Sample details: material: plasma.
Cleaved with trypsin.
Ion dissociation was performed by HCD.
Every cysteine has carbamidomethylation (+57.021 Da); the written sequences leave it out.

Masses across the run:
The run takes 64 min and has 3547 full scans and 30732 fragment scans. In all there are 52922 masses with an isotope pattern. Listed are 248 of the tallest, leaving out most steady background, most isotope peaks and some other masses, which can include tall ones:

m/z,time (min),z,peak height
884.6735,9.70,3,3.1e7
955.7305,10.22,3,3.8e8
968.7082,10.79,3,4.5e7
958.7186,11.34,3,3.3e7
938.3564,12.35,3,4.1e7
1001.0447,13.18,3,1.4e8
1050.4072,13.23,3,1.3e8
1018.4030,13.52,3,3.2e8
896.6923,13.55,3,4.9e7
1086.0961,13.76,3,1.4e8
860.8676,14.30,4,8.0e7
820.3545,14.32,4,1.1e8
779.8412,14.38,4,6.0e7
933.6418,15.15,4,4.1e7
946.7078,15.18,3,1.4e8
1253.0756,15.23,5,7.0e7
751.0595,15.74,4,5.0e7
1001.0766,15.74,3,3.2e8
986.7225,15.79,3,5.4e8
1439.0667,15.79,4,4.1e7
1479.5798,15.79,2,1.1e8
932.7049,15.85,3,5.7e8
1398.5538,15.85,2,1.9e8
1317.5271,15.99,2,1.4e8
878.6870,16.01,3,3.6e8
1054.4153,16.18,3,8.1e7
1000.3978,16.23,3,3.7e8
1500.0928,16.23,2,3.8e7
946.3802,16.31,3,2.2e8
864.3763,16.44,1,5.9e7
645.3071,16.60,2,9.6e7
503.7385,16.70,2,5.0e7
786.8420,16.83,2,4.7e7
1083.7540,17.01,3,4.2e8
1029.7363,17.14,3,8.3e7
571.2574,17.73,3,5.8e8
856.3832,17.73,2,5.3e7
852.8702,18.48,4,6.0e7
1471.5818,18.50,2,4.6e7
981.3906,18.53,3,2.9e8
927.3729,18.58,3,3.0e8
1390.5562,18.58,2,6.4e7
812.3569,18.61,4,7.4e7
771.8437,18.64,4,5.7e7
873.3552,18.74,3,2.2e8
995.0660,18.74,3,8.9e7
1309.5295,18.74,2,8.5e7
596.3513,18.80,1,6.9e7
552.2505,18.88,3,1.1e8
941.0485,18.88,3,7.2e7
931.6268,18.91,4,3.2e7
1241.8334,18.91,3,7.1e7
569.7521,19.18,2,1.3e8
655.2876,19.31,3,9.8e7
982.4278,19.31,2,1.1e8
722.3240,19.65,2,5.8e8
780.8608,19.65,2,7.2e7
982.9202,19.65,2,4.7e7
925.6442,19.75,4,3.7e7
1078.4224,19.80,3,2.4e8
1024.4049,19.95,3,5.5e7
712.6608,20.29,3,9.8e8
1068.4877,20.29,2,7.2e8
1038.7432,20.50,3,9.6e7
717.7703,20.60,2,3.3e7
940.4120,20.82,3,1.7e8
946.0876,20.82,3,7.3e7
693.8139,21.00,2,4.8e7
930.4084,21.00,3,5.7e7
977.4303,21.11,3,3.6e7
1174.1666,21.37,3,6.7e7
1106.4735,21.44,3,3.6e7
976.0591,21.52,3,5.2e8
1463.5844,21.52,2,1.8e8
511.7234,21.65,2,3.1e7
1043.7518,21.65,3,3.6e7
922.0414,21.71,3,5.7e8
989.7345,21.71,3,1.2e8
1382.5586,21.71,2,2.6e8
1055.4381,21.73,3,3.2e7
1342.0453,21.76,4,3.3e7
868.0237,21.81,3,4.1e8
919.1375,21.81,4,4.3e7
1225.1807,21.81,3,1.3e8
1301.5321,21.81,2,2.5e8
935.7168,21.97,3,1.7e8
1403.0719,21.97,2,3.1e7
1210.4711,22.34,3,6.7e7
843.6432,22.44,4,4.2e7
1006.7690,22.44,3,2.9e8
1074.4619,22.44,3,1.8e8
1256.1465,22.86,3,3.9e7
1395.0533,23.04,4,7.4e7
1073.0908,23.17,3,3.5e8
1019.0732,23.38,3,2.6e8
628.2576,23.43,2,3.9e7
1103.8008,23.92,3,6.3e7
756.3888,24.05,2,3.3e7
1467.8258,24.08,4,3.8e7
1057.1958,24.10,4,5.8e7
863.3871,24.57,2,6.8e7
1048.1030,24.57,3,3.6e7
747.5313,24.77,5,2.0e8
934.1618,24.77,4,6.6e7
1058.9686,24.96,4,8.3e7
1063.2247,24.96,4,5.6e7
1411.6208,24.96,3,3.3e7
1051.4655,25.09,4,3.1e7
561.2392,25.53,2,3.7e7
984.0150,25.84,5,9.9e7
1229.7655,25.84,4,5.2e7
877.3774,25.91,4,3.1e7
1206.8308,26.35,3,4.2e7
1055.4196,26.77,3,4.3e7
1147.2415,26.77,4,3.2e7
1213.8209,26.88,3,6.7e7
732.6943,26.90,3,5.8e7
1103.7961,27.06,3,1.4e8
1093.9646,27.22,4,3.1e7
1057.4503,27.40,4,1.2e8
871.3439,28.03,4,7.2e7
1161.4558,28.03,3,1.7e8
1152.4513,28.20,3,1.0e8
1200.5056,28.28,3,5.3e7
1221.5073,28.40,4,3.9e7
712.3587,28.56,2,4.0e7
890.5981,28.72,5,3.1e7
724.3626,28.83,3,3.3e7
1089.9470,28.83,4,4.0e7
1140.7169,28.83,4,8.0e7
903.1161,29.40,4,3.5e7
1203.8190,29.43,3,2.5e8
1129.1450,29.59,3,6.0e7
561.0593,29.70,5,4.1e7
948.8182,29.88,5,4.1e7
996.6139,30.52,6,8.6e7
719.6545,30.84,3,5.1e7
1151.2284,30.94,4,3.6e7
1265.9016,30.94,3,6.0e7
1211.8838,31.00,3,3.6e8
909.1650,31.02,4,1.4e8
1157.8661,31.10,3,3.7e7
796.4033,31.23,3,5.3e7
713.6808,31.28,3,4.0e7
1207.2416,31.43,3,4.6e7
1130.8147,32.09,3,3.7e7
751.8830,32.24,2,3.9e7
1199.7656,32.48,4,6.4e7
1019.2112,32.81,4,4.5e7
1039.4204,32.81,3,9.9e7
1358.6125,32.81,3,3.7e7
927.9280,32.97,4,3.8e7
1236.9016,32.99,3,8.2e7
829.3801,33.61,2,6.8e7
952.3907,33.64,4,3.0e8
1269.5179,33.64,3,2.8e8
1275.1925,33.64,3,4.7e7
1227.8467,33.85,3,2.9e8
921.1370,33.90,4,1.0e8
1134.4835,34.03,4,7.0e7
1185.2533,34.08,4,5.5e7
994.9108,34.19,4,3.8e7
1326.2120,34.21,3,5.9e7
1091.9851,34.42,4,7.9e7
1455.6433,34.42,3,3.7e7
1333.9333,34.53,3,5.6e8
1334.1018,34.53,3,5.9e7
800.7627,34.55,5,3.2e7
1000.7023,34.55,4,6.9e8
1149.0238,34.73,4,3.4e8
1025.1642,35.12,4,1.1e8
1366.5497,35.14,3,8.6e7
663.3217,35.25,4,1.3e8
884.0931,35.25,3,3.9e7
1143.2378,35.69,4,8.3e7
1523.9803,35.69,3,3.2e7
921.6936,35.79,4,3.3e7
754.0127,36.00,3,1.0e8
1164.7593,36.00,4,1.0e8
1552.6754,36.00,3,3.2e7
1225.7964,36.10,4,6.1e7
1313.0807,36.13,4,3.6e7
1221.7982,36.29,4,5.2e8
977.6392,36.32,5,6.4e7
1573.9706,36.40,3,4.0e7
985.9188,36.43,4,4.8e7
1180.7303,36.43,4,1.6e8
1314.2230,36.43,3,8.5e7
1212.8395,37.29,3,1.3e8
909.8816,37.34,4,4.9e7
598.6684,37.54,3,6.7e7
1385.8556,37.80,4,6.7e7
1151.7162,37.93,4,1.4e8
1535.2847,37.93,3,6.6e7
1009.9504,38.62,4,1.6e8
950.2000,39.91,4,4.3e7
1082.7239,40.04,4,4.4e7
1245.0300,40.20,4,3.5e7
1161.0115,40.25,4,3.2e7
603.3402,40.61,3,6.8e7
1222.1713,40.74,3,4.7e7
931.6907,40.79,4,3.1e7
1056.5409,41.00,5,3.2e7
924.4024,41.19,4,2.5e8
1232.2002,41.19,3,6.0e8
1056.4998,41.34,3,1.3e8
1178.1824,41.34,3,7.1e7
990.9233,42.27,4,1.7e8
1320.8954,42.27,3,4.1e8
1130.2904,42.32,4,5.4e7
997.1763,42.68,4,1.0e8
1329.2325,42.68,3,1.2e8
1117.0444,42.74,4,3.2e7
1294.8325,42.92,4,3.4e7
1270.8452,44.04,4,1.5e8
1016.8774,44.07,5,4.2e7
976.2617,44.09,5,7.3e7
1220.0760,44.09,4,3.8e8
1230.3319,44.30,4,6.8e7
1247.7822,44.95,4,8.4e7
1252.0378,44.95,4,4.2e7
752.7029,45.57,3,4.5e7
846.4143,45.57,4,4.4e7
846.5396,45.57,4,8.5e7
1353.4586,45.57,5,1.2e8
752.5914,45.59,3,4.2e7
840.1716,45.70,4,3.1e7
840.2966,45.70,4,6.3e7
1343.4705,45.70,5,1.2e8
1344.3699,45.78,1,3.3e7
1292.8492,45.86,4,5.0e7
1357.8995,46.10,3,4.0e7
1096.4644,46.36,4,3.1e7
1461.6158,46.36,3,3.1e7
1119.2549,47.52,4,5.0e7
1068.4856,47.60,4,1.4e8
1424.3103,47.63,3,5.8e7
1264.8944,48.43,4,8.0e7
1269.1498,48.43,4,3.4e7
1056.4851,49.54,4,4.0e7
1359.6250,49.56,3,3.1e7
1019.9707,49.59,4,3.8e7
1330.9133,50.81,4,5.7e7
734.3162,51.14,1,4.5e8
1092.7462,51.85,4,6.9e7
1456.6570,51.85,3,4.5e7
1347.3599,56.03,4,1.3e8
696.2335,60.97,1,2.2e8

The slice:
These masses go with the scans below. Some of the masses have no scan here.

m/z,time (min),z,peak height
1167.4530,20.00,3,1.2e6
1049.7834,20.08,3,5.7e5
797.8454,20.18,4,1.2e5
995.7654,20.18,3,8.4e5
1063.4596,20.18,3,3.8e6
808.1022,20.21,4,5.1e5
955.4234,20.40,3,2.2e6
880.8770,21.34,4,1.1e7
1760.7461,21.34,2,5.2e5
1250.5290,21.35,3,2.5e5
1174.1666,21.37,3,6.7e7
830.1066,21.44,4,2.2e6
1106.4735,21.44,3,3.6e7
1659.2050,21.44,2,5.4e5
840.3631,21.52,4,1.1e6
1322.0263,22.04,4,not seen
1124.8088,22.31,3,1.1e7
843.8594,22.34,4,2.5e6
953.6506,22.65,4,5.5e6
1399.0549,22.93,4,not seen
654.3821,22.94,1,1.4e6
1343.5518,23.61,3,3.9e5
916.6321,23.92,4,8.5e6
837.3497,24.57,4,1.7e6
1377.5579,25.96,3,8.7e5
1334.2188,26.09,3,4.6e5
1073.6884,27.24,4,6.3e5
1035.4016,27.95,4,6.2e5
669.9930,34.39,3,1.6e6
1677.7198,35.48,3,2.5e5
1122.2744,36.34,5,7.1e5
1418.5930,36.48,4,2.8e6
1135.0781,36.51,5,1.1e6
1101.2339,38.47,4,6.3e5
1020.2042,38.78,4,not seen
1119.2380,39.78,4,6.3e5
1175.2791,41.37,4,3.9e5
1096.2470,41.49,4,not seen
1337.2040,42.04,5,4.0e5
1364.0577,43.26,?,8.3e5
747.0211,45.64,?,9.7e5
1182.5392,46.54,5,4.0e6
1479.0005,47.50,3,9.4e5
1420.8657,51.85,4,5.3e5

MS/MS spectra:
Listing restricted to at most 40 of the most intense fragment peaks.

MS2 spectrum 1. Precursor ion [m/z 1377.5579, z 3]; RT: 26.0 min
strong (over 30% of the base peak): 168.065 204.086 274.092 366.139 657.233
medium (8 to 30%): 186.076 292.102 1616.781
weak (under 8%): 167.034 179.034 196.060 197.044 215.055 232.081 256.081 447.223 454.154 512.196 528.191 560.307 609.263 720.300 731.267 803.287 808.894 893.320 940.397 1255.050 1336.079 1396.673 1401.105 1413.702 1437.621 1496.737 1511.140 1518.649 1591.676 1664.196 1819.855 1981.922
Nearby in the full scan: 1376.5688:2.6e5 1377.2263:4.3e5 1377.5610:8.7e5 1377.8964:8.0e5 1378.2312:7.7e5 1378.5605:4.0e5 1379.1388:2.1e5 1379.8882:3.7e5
Identified fragments: none
Interpretation: no reliable match

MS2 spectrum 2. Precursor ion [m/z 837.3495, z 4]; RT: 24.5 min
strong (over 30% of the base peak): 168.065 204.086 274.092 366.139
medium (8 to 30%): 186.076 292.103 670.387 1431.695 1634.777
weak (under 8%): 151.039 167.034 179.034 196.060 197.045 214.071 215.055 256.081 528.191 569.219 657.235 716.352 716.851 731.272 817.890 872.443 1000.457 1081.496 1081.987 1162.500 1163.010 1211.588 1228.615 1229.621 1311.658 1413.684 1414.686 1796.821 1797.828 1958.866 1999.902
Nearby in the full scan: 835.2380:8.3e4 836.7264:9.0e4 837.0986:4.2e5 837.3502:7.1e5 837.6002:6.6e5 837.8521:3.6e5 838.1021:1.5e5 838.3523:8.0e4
Identified fragments: 670.387 y6, 872.443 y8, 168.065 HexNAc-2H2O, 186.076 HexNAc-H2O, 204.086 HexNAc, 274.092 NeuAc-H2O, 292.103 NeuAc, 366.139 HexHexNAc, 528.191 Hex2HexNAc, 657.235 HexHexNAcNeuAc, 716.352 Y1++, 817.890 Y2++, 1228.615 Y0, 1431.695 Y1, 1634.777 Y2, 1796.821 Y3, 1958.866 Y4, 716.851 Y1++ iso1, 1229.621 Y0 iso1, 1797.828 Y3 iso1
Interpretation: EN[+2116.7564]ISDPTSPLR picked at isotope +1 [90%]

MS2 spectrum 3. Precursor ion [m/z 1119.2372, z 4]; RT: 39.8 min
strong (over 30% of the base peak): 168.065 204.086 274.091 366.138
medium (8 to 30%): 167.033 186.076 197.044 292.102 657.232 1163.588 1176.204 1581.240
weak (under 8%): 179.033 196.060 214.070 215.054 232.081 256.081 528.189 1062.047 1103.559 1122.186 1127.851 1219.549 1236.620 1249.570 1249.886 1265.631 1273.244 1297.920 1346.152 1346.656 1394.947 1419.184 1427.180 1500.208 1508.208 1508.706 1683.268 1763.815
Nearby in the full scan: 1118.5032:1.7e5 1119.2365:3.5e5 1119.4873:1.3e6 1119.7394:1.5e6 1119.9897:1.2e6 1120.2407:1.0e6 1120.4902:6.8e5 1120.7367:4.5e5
Identified fragments: none
Interpretation: none found

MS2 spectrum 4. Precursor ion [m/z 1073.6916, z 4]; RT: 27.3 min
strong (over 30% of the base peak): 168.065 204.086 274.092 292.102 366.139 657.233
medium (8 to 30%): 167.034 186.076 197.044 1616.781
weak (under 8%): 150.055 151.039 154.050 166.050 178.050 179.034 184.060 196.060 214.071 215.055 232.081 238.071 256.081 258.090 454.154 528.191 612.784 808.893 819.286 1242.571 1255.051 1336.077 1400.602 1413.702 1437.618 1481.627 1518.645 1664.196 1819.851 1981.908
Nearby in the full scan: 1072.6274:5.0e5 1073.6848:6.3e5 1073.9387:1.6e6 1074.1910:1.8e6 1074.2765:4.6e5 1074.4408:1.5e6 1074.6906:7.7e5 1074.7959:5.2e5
Identified fragments: none
Interpretation: no reliable match

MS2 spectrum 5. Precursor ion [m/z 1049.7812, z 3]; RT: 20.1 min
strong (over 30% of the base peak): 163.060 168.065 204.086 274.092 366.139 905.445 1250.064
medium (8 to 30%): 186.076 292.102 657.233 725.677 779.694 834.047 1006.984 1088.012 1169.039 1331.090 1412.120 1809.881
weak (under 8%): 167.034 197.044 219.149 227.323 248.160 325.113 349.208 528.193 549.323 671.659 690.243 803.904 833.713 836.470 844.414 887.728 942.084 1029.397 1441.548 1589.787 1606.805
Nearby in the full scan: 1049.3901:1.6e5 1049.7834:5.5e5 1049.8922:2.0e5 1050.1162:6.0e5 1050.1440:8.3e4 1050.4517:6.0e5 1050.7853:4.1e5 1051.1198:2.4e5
Identified fragments: 248.160 y2, 349.208 y3, 549.323 y5, 836.470 y8, 219.149 a2, 168.065 HexNAc-2H2O, 186.076 HexNAc-H2O, 204.086 HexNAc, 366.139 HexHexNAc, 528.193 Hex2HexNAc, 671.659 Y2+++, 725.677 Y3+++, 779.694 Y4+++, 803.904 Y0++, 833.713 Y5+++, 905.445 Y1++, 1006.984 Y2++, 1088.012 Y3++, 1169.039 Y4++, 1250.064 Y5++, 1606.805 Y0, 1809.881 Y1, 834.047 Y5+++ iso1
Interpretation: FVEGSHNSTVSLTTK carrying about 1541 Da of N-glycan of unsettled composition [90%]

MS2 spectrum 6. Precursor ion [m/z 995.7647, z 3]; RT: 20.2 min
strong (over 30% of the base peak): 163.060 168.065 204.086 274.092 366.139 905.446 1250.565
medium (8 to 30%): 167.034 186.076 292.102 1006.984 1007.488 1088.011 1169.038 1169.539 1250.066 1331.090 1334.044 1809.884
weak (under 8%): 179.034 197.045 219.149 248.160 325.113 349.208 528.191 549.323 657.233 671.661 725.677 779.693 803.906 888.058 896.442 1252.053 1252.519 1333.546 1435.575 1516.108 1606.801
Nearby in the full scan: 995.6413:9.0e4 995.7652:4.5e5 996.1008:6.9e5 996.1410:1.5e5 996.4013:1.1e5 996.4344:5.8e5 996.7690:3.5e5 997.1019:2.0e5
Identified fragments: 248.160 y2, 349.208 y3, 549.323 y5, 219.149 a2, 168.065 HexNAc-2H2O, 186.076 HexNAc-H2O, 204.086 HexNAc, 366.139 HexHexNAc, 528.191 Hex2HexNAc, 671.661 Y2+++, 725.677 Y3+++, 779.693 Y4+++, 803.906 Y0++, 905.446 Y1++, 1006.984 Y2++, 1088.011 Y3++, 1169.038 Y4++, 1250.066 Y5++, 1606.801 Y0, 1809.884 Y1, 1007.488 Y2++ iso1, 1169.539 Y4++ iso1, 1250.565 Y5++ iso1
Interpretation: FVEGSHNSTVSLTTK, glycosylated (about 1378 Da of glycan, composition uncertain) [90%]

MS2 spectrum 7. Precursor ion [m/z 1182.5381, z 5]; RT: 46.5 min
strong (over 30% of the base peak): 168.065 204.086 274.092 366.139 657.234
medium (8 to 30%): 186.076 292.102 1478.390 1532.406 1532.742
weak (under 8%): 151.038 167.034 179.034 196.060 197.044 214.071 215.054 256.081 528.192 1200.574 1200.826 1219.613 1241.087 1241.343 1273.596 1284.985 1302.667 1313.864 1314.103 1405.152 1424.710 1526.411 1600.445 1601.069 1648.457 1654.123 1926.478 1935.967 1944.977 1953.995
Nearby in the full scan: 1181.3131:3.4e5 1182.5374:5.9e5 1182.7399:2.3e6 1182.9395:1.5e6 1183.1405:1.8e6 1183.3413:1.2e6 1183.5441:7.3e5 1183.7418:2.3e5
Identified fragments: none
Interpretation: not identified

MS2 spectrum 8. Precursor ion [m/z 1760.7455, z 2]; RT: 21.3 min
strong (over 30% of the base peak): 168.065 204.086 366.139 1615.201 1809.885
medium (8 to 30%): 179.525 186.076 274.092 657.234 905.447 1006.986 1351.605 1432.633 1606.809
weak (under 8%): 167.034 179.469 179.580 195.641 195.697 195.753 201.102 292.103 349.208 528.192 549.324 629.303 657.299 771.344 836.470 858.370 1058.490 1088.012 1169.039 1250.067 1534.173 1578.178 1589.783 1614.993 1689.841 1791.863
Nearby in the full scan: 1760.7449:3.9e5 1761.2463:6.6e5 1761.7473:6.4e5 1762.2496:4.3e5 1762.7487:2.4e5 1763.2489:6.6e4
Identified fragments: 349.208 y3, 549.324 y5, 836.470 y8, 657.299 b6, 771.344 b7, 858.370 b8, 1058.490 b10, 629.303 a6, 168.065 HexNAc-2H2O, 186.076 HexNAc-H2O, 204.086 HexNAc, 274.092 NeuAc-H2O, 292.103 NeuAc, 366.139 HexHexNAc, 528.192 Hex2HexNAc, 657.234 HexHexNAcNeuAc, 905.447 Y1++, 1006.986 Y2++, 1088.012 Y3++, 1169.039 Y4++, 1250.067 Y5++, 1606.809 Y0, 1809.885 Y1
Interpretation: FVEGSHN[+1913.6770]STVSLTTK [90%]

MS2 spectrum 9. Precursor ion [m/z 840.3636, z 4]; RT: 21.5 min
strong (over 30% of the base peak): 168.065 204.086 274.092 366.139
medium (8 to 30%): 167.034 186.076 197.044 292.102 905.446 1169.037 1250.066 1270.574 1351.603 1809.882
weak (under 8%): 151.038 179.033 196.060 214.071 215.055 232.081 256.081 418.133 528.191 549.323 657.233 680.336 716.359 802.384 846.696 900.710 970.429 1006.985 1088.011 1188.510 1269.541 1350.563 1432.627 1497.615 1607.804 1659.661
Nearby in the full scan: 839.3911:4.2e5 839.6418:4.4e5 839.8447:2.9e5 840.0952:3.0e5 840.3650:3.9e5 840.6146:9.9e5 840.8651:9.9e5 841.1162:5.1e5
Identified fragments: none
Interpretation: no peptide assigned

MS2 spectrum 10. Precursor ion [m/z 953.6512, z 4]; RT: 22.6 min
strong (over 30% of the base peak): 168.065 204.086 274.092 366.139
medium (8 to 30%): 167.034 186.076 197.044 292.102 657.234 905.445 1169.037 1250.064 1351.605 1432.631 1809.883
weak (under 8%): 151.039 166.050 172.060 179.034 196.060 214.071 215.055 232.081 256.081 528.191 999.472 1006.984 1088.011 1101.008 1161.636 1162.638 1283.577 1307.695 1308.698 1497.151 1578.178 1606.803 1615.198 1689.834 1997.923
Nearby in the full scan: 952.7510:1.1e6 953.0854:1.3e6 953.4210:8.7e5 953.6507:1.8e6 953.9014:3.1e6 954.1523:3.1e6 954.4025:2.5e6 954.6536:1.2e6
Identified fragments: none
Interpretation: none found

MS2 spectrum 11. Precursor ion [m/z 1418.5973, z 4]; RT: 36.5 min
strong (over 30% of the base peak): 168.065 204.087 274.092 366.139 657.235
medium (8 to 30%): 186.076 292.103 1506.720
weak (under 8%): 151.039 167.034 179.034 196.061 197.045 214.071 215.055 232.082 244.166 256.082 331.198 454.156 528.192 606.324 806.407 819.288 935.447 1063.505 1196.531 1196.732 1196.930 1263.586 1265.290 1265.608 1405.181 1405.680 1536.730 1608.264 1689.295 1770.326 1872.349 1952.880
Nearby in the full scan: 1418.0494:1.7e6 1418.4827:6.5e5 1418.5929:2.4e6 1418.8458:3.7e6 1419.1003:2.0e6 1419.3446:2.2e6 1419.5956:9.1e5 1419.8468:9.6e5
Identified fragments: 244.166 y2, 331.198 y3, 606.324 y5, 806.407 y7, 935.447 y8, 1063.505 y9, 1263.586 y11, 1536.730 y14, 168.065 HexNAc-2H2O, 186.076 HexNAc-H2O, 204.087 HexNAc, 274.092 NeuAc-H2O, 292.103 NeuAc, 366.139 HexHexNAc, 528.192 Hex2HexNAc, 657.235 HexHexNAcNeuAc, 1405.181 Y0++, 1506.720 Y1++, 1608.264 Y2++, 1689.295 Y3++, 1770.326 Y4++, 1405.680 Y0++ iso1
Interpretation: LPTQN[+2861.0001]ITFQTESSVAEQEAEFQSPK picked at isotope +1 [90%]

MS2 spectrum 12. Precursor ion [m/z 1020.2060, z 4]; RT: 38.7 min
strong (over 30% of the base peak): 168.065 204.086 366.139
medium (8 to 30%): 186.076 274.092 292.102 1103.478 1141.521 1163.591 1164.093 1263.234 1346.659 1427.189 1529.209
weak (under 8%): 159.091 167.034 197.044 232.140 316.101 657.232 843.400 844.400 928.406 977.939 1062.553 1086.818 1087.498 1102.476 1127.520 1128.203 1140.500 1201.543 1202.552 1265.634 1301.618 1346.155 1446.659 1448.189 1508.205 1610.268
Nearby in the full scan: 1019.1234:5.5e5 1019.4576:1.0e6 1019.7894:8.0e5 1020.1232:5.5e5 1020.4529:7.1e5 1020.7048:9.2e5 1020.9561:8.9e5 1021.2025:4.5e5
Identified fragments: none
Interpretation: not identified

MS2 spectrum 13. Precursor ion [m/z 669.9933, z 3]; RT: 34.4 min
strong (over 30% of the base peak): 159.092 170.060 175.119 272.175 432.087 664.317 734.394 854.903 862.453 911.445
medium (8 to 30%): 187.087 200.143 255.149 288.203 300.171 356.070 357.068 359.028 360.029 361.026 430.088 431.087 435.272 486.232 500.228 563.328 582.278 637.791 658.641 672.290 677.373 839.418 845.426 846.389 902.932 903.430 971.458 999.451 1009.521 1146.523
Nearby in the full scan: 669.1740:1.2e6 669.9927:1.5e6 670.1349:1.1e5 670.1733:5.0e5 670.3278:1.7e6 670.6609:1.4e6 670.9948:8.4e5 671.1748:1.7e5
Identified fragments: 175.119 y1, 288.203 y2, 435.272 y3, 563.328 y4, 677.373 y5, 734.394 y6, 862.453 y7, 1009.521 y8, 854.903 y13++, 911.445 y14++, 300.171 b2, 839.418 b6, 999.451 b7, 500.228 b7++, 1146.523 b8, 637.791 b9++, 845.426 y7-NH3, 846.389 y13-NH3++, 902.932 y14-NH3++, 272.175 a2, 971.458 a7, 664.317 parent-NH3+++, 159.092 imm W, 903.430 y14-NH3++ iso1
Interpretation: WLGRYYCFQGNQFLR [99%]

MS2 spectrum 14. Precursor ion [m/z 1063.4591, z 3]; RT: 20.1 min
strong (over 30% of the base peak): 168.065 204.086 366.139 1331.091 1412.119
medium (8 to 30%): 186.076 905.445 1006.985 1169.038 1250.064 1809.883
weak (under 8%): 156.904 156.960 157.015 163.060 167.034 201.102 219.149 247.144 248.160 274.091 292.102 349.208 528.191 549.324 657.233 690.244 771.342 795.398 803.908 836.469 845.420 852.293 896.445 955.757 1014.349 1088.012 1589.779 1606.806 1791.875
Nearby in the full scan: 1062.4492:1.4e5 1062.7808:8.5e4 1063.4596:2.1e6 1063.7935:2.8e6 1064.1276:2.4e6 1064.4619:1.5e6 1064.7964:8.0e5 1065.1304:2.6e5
Identified fragments: 248.160 y2, 349.208 y3, 549.324 y5, 836.469 y8, 247.144 b2, 771.342 b7, 219.149 a2, 168.065 HexNAc-2H2O, 186.076 HexNAc-H2O, 204.086 HexNAc, 366.139 HexHexNAc, 528.191 Hex2HexNAc, 803.908 Y0++, 905.445 Y1++, 1006.985 Y2++, 1088.012 Y3++, 1169.038 Y4++, 1250.064 Y5++, 1606.806 Y0, 1809.883 Y1
Interpretation: FVEGSHNSTVSLTTK carrying about 1582 Da of N-glycan of unsettled composition [90%]

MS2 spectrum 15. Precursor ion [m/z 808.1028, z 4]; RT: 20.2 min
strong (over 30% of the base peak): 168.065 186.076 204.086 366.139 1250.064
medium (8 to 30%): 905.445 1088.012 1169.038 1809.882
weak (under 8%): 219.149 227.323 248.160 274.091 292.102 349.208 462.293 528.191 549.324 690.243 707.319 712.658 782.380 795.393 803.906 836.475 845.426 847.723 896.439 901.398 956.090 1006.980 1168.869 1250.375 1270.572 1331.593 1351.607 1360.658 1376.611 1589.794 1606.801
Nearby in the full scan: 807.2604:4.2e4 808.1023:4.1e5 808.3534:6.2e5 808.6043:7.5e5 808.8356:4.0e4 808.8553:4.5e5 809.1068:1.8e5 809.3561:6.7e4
Identified fragments: 248.160 y2, 349.208 y3, 462.293 y4, 549.324 y5, 836.475 y8, 1360.658 y13, 219.149 a2, 168.065 HexNAc-2H2O, 186.076 HexNAc-H2O, 204.086 HexNAc, 366.139 HexHexNAc, 528.191 Hex2HexNAc, 803.906 Y0++, 905.445 Y1++, 1006.980 Y2++, 1088.012 Y3++, 1169.038 Y4++, 1250.064 Y5++, 1606.801 Y0, 1809.882 Y1
Interpretation: FVEGSHNSTVSLTTK carrying about 1623 Da of N-glycan of unsettled composition [90%]

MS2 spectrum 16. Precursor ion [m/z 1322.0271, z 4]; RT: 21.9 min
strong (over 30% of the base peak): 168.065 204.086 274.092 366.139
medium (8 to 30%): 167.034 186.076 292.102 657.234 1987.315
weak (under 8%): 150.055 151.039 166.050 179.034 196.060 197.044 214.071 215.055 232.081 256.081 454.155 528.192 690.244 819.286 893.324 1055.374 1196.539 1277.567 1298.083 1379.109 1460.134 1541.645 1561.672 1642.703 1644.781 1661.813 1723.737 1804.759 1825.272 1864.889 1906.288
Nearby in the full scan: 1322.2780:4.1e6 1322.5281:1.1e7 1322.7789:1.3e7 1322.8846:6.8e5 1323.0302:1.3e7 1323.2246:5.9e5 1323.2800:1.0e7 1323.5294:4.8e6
Identified fragments: none
Interpretation: no peptide assigned

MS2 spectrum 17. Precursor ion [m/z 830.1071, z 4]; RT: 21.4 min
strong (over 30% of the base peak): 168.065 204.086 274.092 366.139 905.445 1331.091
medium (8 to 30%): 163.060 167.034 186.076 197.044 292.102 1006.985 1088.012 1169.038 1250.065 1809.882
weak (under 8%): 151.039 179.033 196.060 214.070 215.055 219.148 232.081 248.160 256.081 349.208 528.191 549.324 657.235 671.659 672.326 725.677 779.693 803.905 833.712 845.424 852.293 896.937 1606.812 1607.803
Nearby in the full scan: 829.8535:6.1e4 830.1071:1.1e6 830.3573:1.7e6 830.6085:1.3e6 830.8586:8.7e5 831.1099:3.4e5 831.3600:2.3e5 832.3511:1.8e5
Identified fragments: 248.160 y2, 349.208 y3, 549.324 y5, 672.326 y13-NH3++, 219.148 a2, 168.065 HexNAc-2H2O, 186.076 HexNAc-H2O, 204.086 HexNAc, 274.092 NeuAc-H2O, 292.102 NeuAc, 366.139 HexHexNAc, 528.191 Hex2HexNAc, 657.235 HexHexNAcNeuAc, 671.659 Y2+++, 725.677 Y3+++, 779.693 Y4+++, 803.905 Y0++, 833.712 Y5+++, 905.445 Y1++, 1006.985 Y2++, 1088.012 Y3++, 1169.038 Y4++, 1250.065 Y5++, 1606.812 Y0, 1809.882 Y1, 1607.803 Y0 iso1
Interpretation: FVEGSHN[+1710.5977]STVSLTTK [90%]

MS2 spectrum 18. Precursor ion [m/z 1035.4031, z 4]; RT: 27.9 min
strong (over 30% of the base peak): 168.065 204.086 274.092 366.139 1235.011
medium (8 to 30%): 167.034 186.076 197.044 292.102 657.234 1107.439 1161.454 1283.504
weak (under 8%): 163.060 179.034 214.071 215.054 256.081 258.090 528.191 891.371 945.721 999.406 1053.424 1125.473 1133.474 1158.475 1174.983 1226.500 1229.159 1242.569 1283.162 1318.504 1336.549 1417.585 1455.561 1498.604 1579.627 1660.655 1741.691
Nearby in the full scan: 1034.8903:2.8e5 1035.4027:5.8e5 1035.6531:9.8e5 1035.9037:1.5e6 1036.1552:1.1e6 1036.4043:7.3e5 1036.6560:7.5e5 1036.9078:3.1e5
Identified fragments: none
Interpretation: unassigned

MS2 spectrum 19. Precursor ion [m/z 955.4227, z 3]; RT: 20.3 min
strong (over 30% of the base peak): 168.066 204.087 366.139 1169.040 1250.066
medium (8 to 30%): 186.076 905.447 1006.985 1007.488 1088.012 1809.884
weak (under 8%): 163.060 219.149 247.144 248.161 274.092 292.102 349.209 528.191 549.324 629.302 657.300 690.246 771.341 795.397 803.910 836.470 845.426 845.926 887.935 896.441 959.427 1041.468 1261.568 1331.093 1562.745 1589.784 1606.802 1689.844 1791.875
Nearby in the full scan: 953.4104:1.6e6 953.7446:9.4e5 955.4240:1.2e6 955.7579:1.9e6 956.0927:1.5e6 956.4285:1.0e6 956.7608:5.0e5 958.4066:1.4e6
Identified fragments: 248.161 y2, 349.209 y3, 549.324 y5, 836.470 y8, 247.144 b2, 657.300 b6, 771.341 b7, 959.427 b9, 1041.468 b10-NH3, 219.149 a2, 629.302 a6, 168.066 HexNAc-2H2O, 186.076 HexNAc-H2O, 204.087 HexNAc, 366.139 HexHexNAc, 528.191 Hex2HexNAc, 803.910 Y0++, 905.447 Y1++, 1006.985 Y2++, 1088.012 Y3++, 1169.040 Y4++, 1250.066 Y5++, 1606.802 Y0, 1809.884 Y1, 1007.488 Y2++ iso1
Interpretation: FVEGSHNSTVSLTTK with an N-glycan of about 1257 Da, composition not settled [90%]

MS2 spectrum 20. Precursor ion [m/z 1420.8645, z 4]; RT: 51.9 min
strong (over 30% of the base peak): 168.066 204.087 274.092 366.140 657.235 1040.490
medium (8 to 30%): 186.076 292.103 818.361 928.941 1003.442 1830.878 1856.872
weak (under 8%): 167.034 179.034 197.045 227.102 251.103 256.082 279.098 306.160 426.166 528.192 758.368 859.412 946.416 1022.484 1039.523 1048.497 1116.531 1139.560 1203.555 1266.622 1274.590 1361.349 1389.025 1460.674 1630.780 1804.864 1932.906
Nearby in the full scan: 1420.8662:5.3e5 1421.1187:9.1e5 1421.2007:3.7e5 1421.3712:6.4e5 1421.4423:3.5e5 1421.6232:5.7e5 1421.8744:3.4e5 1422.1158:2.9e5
Identified fragments: none
Interpretation: unassigned

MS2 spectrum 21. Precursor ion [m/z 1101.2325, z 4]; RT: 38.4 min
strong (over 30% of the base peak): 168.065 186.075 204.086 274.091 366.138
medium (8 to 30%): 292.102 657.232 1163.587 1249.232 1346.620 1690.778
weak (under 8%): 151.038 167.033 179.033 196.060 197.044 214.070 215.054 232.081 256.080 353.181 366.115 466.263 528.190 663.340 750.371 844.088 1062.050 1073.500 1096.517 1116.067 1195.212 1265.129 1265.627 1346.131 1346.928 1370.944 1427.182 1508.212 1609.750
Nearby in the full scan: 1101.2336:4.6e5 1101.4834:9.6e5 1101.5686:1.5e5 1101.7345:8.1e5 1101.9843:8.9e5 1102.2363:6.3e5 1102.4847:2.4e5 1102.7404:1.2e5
Identified fragments: none
Interpretation: no confident match

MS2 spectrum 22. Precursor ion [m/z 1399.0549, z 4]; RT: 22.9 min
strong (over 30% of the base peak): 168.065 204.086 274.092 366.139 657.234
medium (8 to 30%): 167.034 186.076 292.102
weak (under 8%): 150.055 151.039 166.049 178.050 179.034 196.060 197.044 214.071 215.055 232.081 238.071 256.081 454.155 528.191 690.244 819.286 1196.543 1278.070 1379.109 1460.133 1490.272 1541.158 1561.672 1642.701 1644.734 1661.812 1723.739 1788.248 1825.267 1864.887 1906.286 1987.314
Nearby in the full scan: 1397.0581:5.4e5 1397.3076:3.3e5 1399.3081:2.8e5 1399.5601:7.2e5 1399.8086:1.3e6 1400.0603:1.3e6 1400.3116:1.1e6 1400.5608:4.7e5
Identified fragments: none
Interpretation: unidentified

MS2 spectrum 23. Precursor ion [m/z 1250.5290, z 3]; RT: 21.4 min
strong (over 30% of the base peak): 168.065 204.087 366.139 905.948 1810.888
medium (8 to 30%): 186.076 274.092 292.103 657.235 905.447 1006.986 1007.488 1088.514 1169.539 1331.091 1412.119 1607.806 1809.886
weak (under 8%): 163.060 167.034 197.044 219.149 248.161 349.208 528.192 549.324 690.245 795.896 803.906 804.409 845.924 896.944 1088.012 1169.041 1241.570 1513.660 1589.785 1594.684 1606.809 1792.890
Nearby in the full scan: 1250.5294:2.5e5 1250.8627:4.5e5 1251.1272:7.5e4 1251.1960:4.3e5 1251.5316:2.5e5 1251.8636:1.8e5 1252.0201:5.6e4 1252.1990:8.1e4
Identified fragments: 248.161 y2, 349.208 y3, 549.324 y5, 1241.570 b12-NH3, 219.149 a2, 168.065 HexNAc-2H2O, 186.076 HexNAc-H2O, 204.087 HexNAc, 274.092 NeuAc-H2O, 292.103 NeuAc, 366.139 HexHexNAc, 528.192 Hex2HexNAc, 657.235 HexHexNAcNeuAc, 803.906 Y0++, 905.447 Y1++, 1006.986 Y2++, 1088.012 Y3++, 1169.041 Y4++, 1606.809 Y0, 1809.886 Y1, 905.948 Y1++ iso1, 1007.488 Y2++ iso1, 1088.514 Y3++ iso1, 1607.806 Y0 iso1
Interpretation: FVEGSHNSTVSLTTK carrying about 2142 Da of N-glycan of unsettled composition, taking the precursor as the M+1 isotope peak [90%]

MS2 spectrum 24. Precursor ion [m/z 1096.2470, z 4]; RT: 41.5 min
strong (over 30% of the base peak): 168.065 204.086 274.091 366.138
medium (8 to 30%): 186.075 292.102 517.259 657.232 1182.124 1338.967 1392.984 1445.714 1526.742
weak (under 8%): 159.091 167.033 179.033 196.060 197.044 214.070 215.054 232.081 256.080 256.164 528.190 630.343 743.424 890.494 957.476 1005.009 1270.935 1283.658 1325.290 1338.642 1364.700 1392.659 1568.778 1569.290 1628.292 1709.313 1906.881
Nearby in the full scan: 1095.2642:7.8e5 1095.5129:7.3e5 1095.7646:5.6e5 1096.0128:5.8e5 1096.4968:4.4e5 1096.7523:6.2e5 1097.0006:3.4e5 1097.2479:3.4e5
Identified fragments: 517.259 y5, 630.343 y6, 743.424 y7, 890.494 y8, 256.164 b3, 168.065 HexNAc-2H2O, 186.075 HexNAc-H2O, 204.086 HexNAc, 274.091 NeuAc-H2O, 292.102 NeuAc, 366.138 HexHexNAc, 528.190 Hex2HexNAc, 657.232 HexHexNAcNeuAc, 1182.124 Y1++, 1283.658 Y2++, 1364.700 Y3++, 1445.714 Y4++, 1526.742 Y5++
Interpretation: VVGVPYQGNATALFILPSEGK carrying about 2222 Da of N-glycan of unsettled composition [90%]

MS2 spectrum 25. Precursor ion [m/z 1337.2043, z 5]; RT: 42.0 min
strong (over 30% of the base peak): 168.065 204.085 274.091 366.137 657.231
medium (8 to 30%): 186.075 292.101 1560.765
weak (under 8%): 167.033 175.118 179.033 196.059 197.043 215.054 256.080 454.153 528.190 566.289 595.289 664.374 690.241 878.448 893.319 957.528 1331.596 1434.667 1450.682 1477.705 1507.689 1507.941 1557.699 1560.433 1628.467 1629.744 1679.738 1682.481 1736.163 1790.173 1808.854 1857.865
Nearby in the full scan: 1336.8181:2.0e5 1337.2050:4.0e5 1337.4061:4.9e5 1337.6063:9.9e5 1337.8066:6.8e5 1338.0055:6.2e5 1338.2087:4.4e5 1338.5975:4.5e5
Identified fragments: none
Interpretation: no confident match

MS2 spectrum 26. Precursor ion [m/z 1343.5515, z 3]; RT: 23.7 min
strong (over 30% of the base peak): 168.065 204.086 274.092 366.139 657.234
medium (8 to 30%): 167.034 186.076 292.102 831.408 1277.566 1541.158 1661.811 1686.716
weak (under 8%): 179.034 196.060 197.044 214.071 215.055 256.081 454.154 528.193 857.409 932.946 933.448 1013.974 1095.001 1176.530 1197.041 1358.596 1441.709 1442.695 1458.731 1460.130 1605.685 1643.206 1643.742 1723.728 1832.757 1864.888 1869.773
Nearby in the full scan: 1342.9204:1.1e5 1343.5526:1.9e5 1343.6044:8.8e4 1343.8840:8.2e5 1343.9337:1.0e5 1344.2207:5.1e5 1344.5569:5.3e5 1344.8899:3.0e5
Identified fragments: none
Interpretation: unidentified

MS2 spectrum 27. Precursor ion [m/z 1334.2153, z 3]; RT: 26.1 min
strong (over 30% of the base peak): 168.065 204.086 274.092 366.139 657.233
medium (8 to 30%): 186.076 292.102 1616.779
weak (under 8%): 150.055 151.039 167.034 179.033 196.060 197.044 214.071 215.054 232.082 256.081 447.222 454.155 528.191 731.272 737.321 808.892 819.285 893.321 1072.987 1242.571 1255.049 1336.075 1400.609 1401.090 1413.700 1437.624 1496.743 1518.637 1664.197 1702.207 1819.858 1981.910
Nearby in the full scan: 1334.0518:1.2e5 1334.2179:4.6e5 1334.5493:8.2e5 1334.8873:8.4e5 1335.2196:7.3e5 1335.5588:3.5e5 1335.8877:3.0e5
Identified fragments: none
Interpretation: unidentified

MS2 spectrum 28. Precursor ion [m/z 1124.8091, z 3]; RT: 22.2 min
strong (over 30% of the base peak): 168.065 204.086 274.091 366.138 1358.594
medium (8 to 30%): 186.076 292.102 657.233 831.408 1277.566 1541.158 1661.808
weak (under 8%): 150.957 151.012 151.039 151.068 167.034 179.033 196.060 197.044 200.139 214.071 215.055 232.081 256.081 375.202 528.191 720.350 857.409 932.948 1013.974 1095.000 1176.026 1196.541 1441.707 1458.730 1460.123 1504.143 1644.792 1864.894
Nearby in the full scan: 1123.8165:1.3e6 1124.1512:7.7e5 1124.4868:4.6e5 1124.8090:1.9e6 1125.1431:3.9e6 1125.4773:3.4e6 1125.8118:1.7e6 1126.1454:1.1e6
Identified fragments: 720.350 y7, 857.409 y8, 375.202 b3, 200.139 a2, 168.065 HexNAc-2H2O, 186.076 HexNAc-H2O, 204.086 HexNAc, 274.091 NeuAc-H2O, 292.102 NeuAc, 366.138 HexHexNAc, 528.191 Hex2HexNAc, 657.233 HexHexNAcNeuAc, 831.408 Y1++, 932.948 Y2++, 1013.974 Y3++, 1095.000 Y4++, 1176.026 Y5++, 1458.730 Y0, 1661.808 Y1, 1864.894 Y2
Interpretation: NLFLNHSENATAK with an N-glycan of composition HexNAc4Hex5NeuAc1 (+1913.677 Da) (unlocalised) [90%]

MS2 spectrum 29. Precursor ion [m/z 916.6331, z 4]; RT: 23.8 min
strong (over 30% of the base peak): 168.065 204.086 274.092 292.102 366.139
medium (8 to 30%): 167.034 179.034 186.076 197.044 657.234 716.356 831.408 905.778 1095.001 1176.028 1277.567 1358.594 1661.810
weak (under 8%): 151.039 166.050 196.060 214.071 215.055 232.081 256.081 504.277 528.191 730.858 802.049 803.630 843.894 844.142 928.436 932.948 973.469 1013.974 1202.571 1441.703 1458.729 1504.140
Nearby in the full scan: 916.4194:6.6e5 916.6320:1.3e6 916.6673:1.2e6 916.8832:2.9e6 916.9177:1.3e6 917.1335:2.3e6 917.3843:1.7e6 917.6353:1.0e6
Identified fragments: none
Interpretation: no peptide assigned

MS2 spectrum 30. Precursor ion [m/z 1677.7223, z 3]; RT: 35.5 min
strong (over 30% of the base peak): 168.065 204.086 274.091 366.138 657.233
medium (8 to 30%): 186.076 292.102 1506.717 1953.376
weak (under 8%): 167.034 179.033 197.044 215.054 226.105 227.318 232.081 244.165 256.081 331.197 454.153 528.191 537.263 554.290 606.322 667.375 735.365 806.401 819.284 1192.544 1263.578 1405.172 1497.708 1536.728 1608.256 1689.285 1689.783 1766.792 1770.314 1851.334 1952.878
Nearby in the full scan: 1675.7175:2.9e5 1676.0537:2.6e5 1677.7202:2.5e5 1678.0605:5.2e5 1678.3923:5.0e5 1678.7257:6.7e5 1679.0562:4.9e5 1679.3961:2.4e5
Identified fragments: 244.165 y2, 331.197 y3, 606.322 y5, 735.365 y6, 806.401 y7, 1192.544 y10, 1263.578 y11, 1766.792 y16, 554.290 b5, 667.375 b6, 537.263 b5-NH3, 168.065 HexNAc-2H2O, 186.076 HexNAc-H2O, 204.086 HexNAc, 274.091 NeuAc-H2O, 292.102 NeuAc, 366.138 HexHexNAc, 528.191 Hex2HexNAc, 657.233 HexHexNAcNeuAc, 1405.172 Y0++, 1506.717 Y1++, 1608.256 Y2++, 1689.285 Y3++, 1770.314 Y4++, 1851.334 Y5++, 1689.783 Y3++ iso1
Interpretation: LPTQNITFQTESSVAEQEAEFQSPK carrying about 2222 Da of N-glycan of unsettled composition [90%]

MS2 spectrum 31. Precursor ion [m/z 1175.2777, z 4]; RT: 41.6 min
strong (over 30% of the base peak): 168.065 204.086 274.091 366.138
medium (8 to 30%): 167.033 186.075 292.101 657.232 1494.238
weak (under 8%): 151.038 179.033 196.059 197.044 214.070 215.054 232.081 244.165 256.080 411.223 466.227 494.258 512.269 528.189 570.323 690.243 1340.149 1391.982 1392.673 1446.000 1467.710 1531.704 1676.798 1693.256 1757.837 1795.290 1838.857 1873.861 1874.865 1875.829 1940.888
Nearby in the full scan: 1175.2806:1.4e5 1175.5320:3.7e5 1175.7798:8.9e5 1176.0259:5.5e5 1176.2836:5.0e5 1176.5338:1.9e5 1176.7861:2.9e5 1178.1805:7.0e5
Identified fragments: none
Interpretation: unassigned

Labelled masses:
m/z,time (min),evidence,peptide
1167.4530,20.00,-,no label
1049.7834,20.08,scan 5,"FVEGSHNSTVSLTTK, glycosylated (about 1541 Da of glycan, composition uncertain)"
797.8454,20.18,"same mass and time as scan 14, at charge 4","FVEGSHNSTVSLTTK, glycosylated (about 1582 Da of glycan, composition uncertain)"
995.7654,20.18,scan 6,FVEGSHNSTVSLTTK plus an N-glycan near 1378 Da; its composition is open
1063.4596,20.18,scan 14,"FVEGSHNSTVSLTTK with an N-glycan of about 1582 Da, composition not settled"
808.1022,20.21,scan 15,FVEGSHNSTVSLTTK carrying about 1623 Da of N-glycan of unsettled composition
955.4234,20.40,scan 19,FVEGSHNSTVSLTTK plus an N-glycan near 1257 Da; its composition is open
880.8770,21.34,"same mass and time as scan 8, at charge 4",FVEGSHN[+1913.6770]STVSLTTK
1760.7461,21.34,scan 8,FVEGSHN[+1913.6770]STVSLTTK
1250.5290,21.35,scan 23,"FVEGSHNSTVSLTTK, glycosylated (about 2142 Da of glycan, composition uncertain), taking the precursor as the M+1 isotope peak"
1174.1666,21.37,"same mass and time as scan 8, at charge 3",FVEGSHN[+1913.6770]STVSLTTK
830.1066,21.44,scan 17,FVEGSHN[+1710.5977]STVSLTTK
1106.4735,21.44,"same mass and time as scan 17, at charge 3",FVEGSHN[+1710.5977]STVSLTTK
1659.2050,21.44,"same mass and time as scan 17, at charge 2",FVEGSHN[+1710.5977]STVSLTTK
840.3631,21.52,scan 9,no label
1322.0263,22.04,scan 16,no label
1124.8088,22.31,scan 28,"NLFLNHSENATAK and an N-glycan of composition HexNAc4Hex5NeuAc1 (+1913.677 Da), position not fixed by the fragments"
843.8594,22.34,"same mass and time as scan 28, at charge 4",NLFLNHSENATAK + an N-glycan of composition HexNAc4Hex5NeuAc1 (+1913.677 Da) (site open)
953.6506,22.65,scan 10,no label
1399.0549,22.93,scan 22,no label
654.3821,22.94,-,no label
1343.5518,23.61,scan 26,no label
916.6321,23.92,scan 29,no label
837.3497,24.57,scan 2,EN[+2116.7564]ISDPTSPLR picked at isotope +1
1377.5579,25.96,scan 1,no label
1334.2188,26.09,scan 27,no label
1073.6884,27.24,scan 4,no label
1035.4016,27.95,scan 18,no label
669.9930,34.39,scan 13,WLGRYYCFQGNQFLR
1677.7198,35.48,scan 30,LPTQNITFQTESSVAEQEAEFQSPK plus an N-glycan near 2222 Da; its composition is open
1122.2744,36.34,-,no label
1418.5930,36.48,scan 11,LPTQN[+2861.0001]ITFQTESSVAEQEAEFQSPK picked at isotope +1
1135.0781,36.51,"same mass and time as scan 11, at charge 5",LPTQN[+2861.0001]ITFQTESSVAEQEAEFQSPK picked at isotope +1
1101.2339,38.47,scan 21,no label
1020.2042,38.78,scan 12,no label
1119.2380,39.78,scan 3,no label
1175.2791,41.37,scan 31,no label
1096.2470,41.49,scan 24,"VVGVPYQGNATALFILPSEGK with an N-glycan of about 2222 Da, composition not settled"
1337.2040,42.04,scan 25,no label
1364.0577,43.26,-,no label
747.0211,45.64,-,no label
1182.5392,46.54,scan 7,no label
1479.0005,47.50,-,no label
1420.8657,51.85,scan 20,no label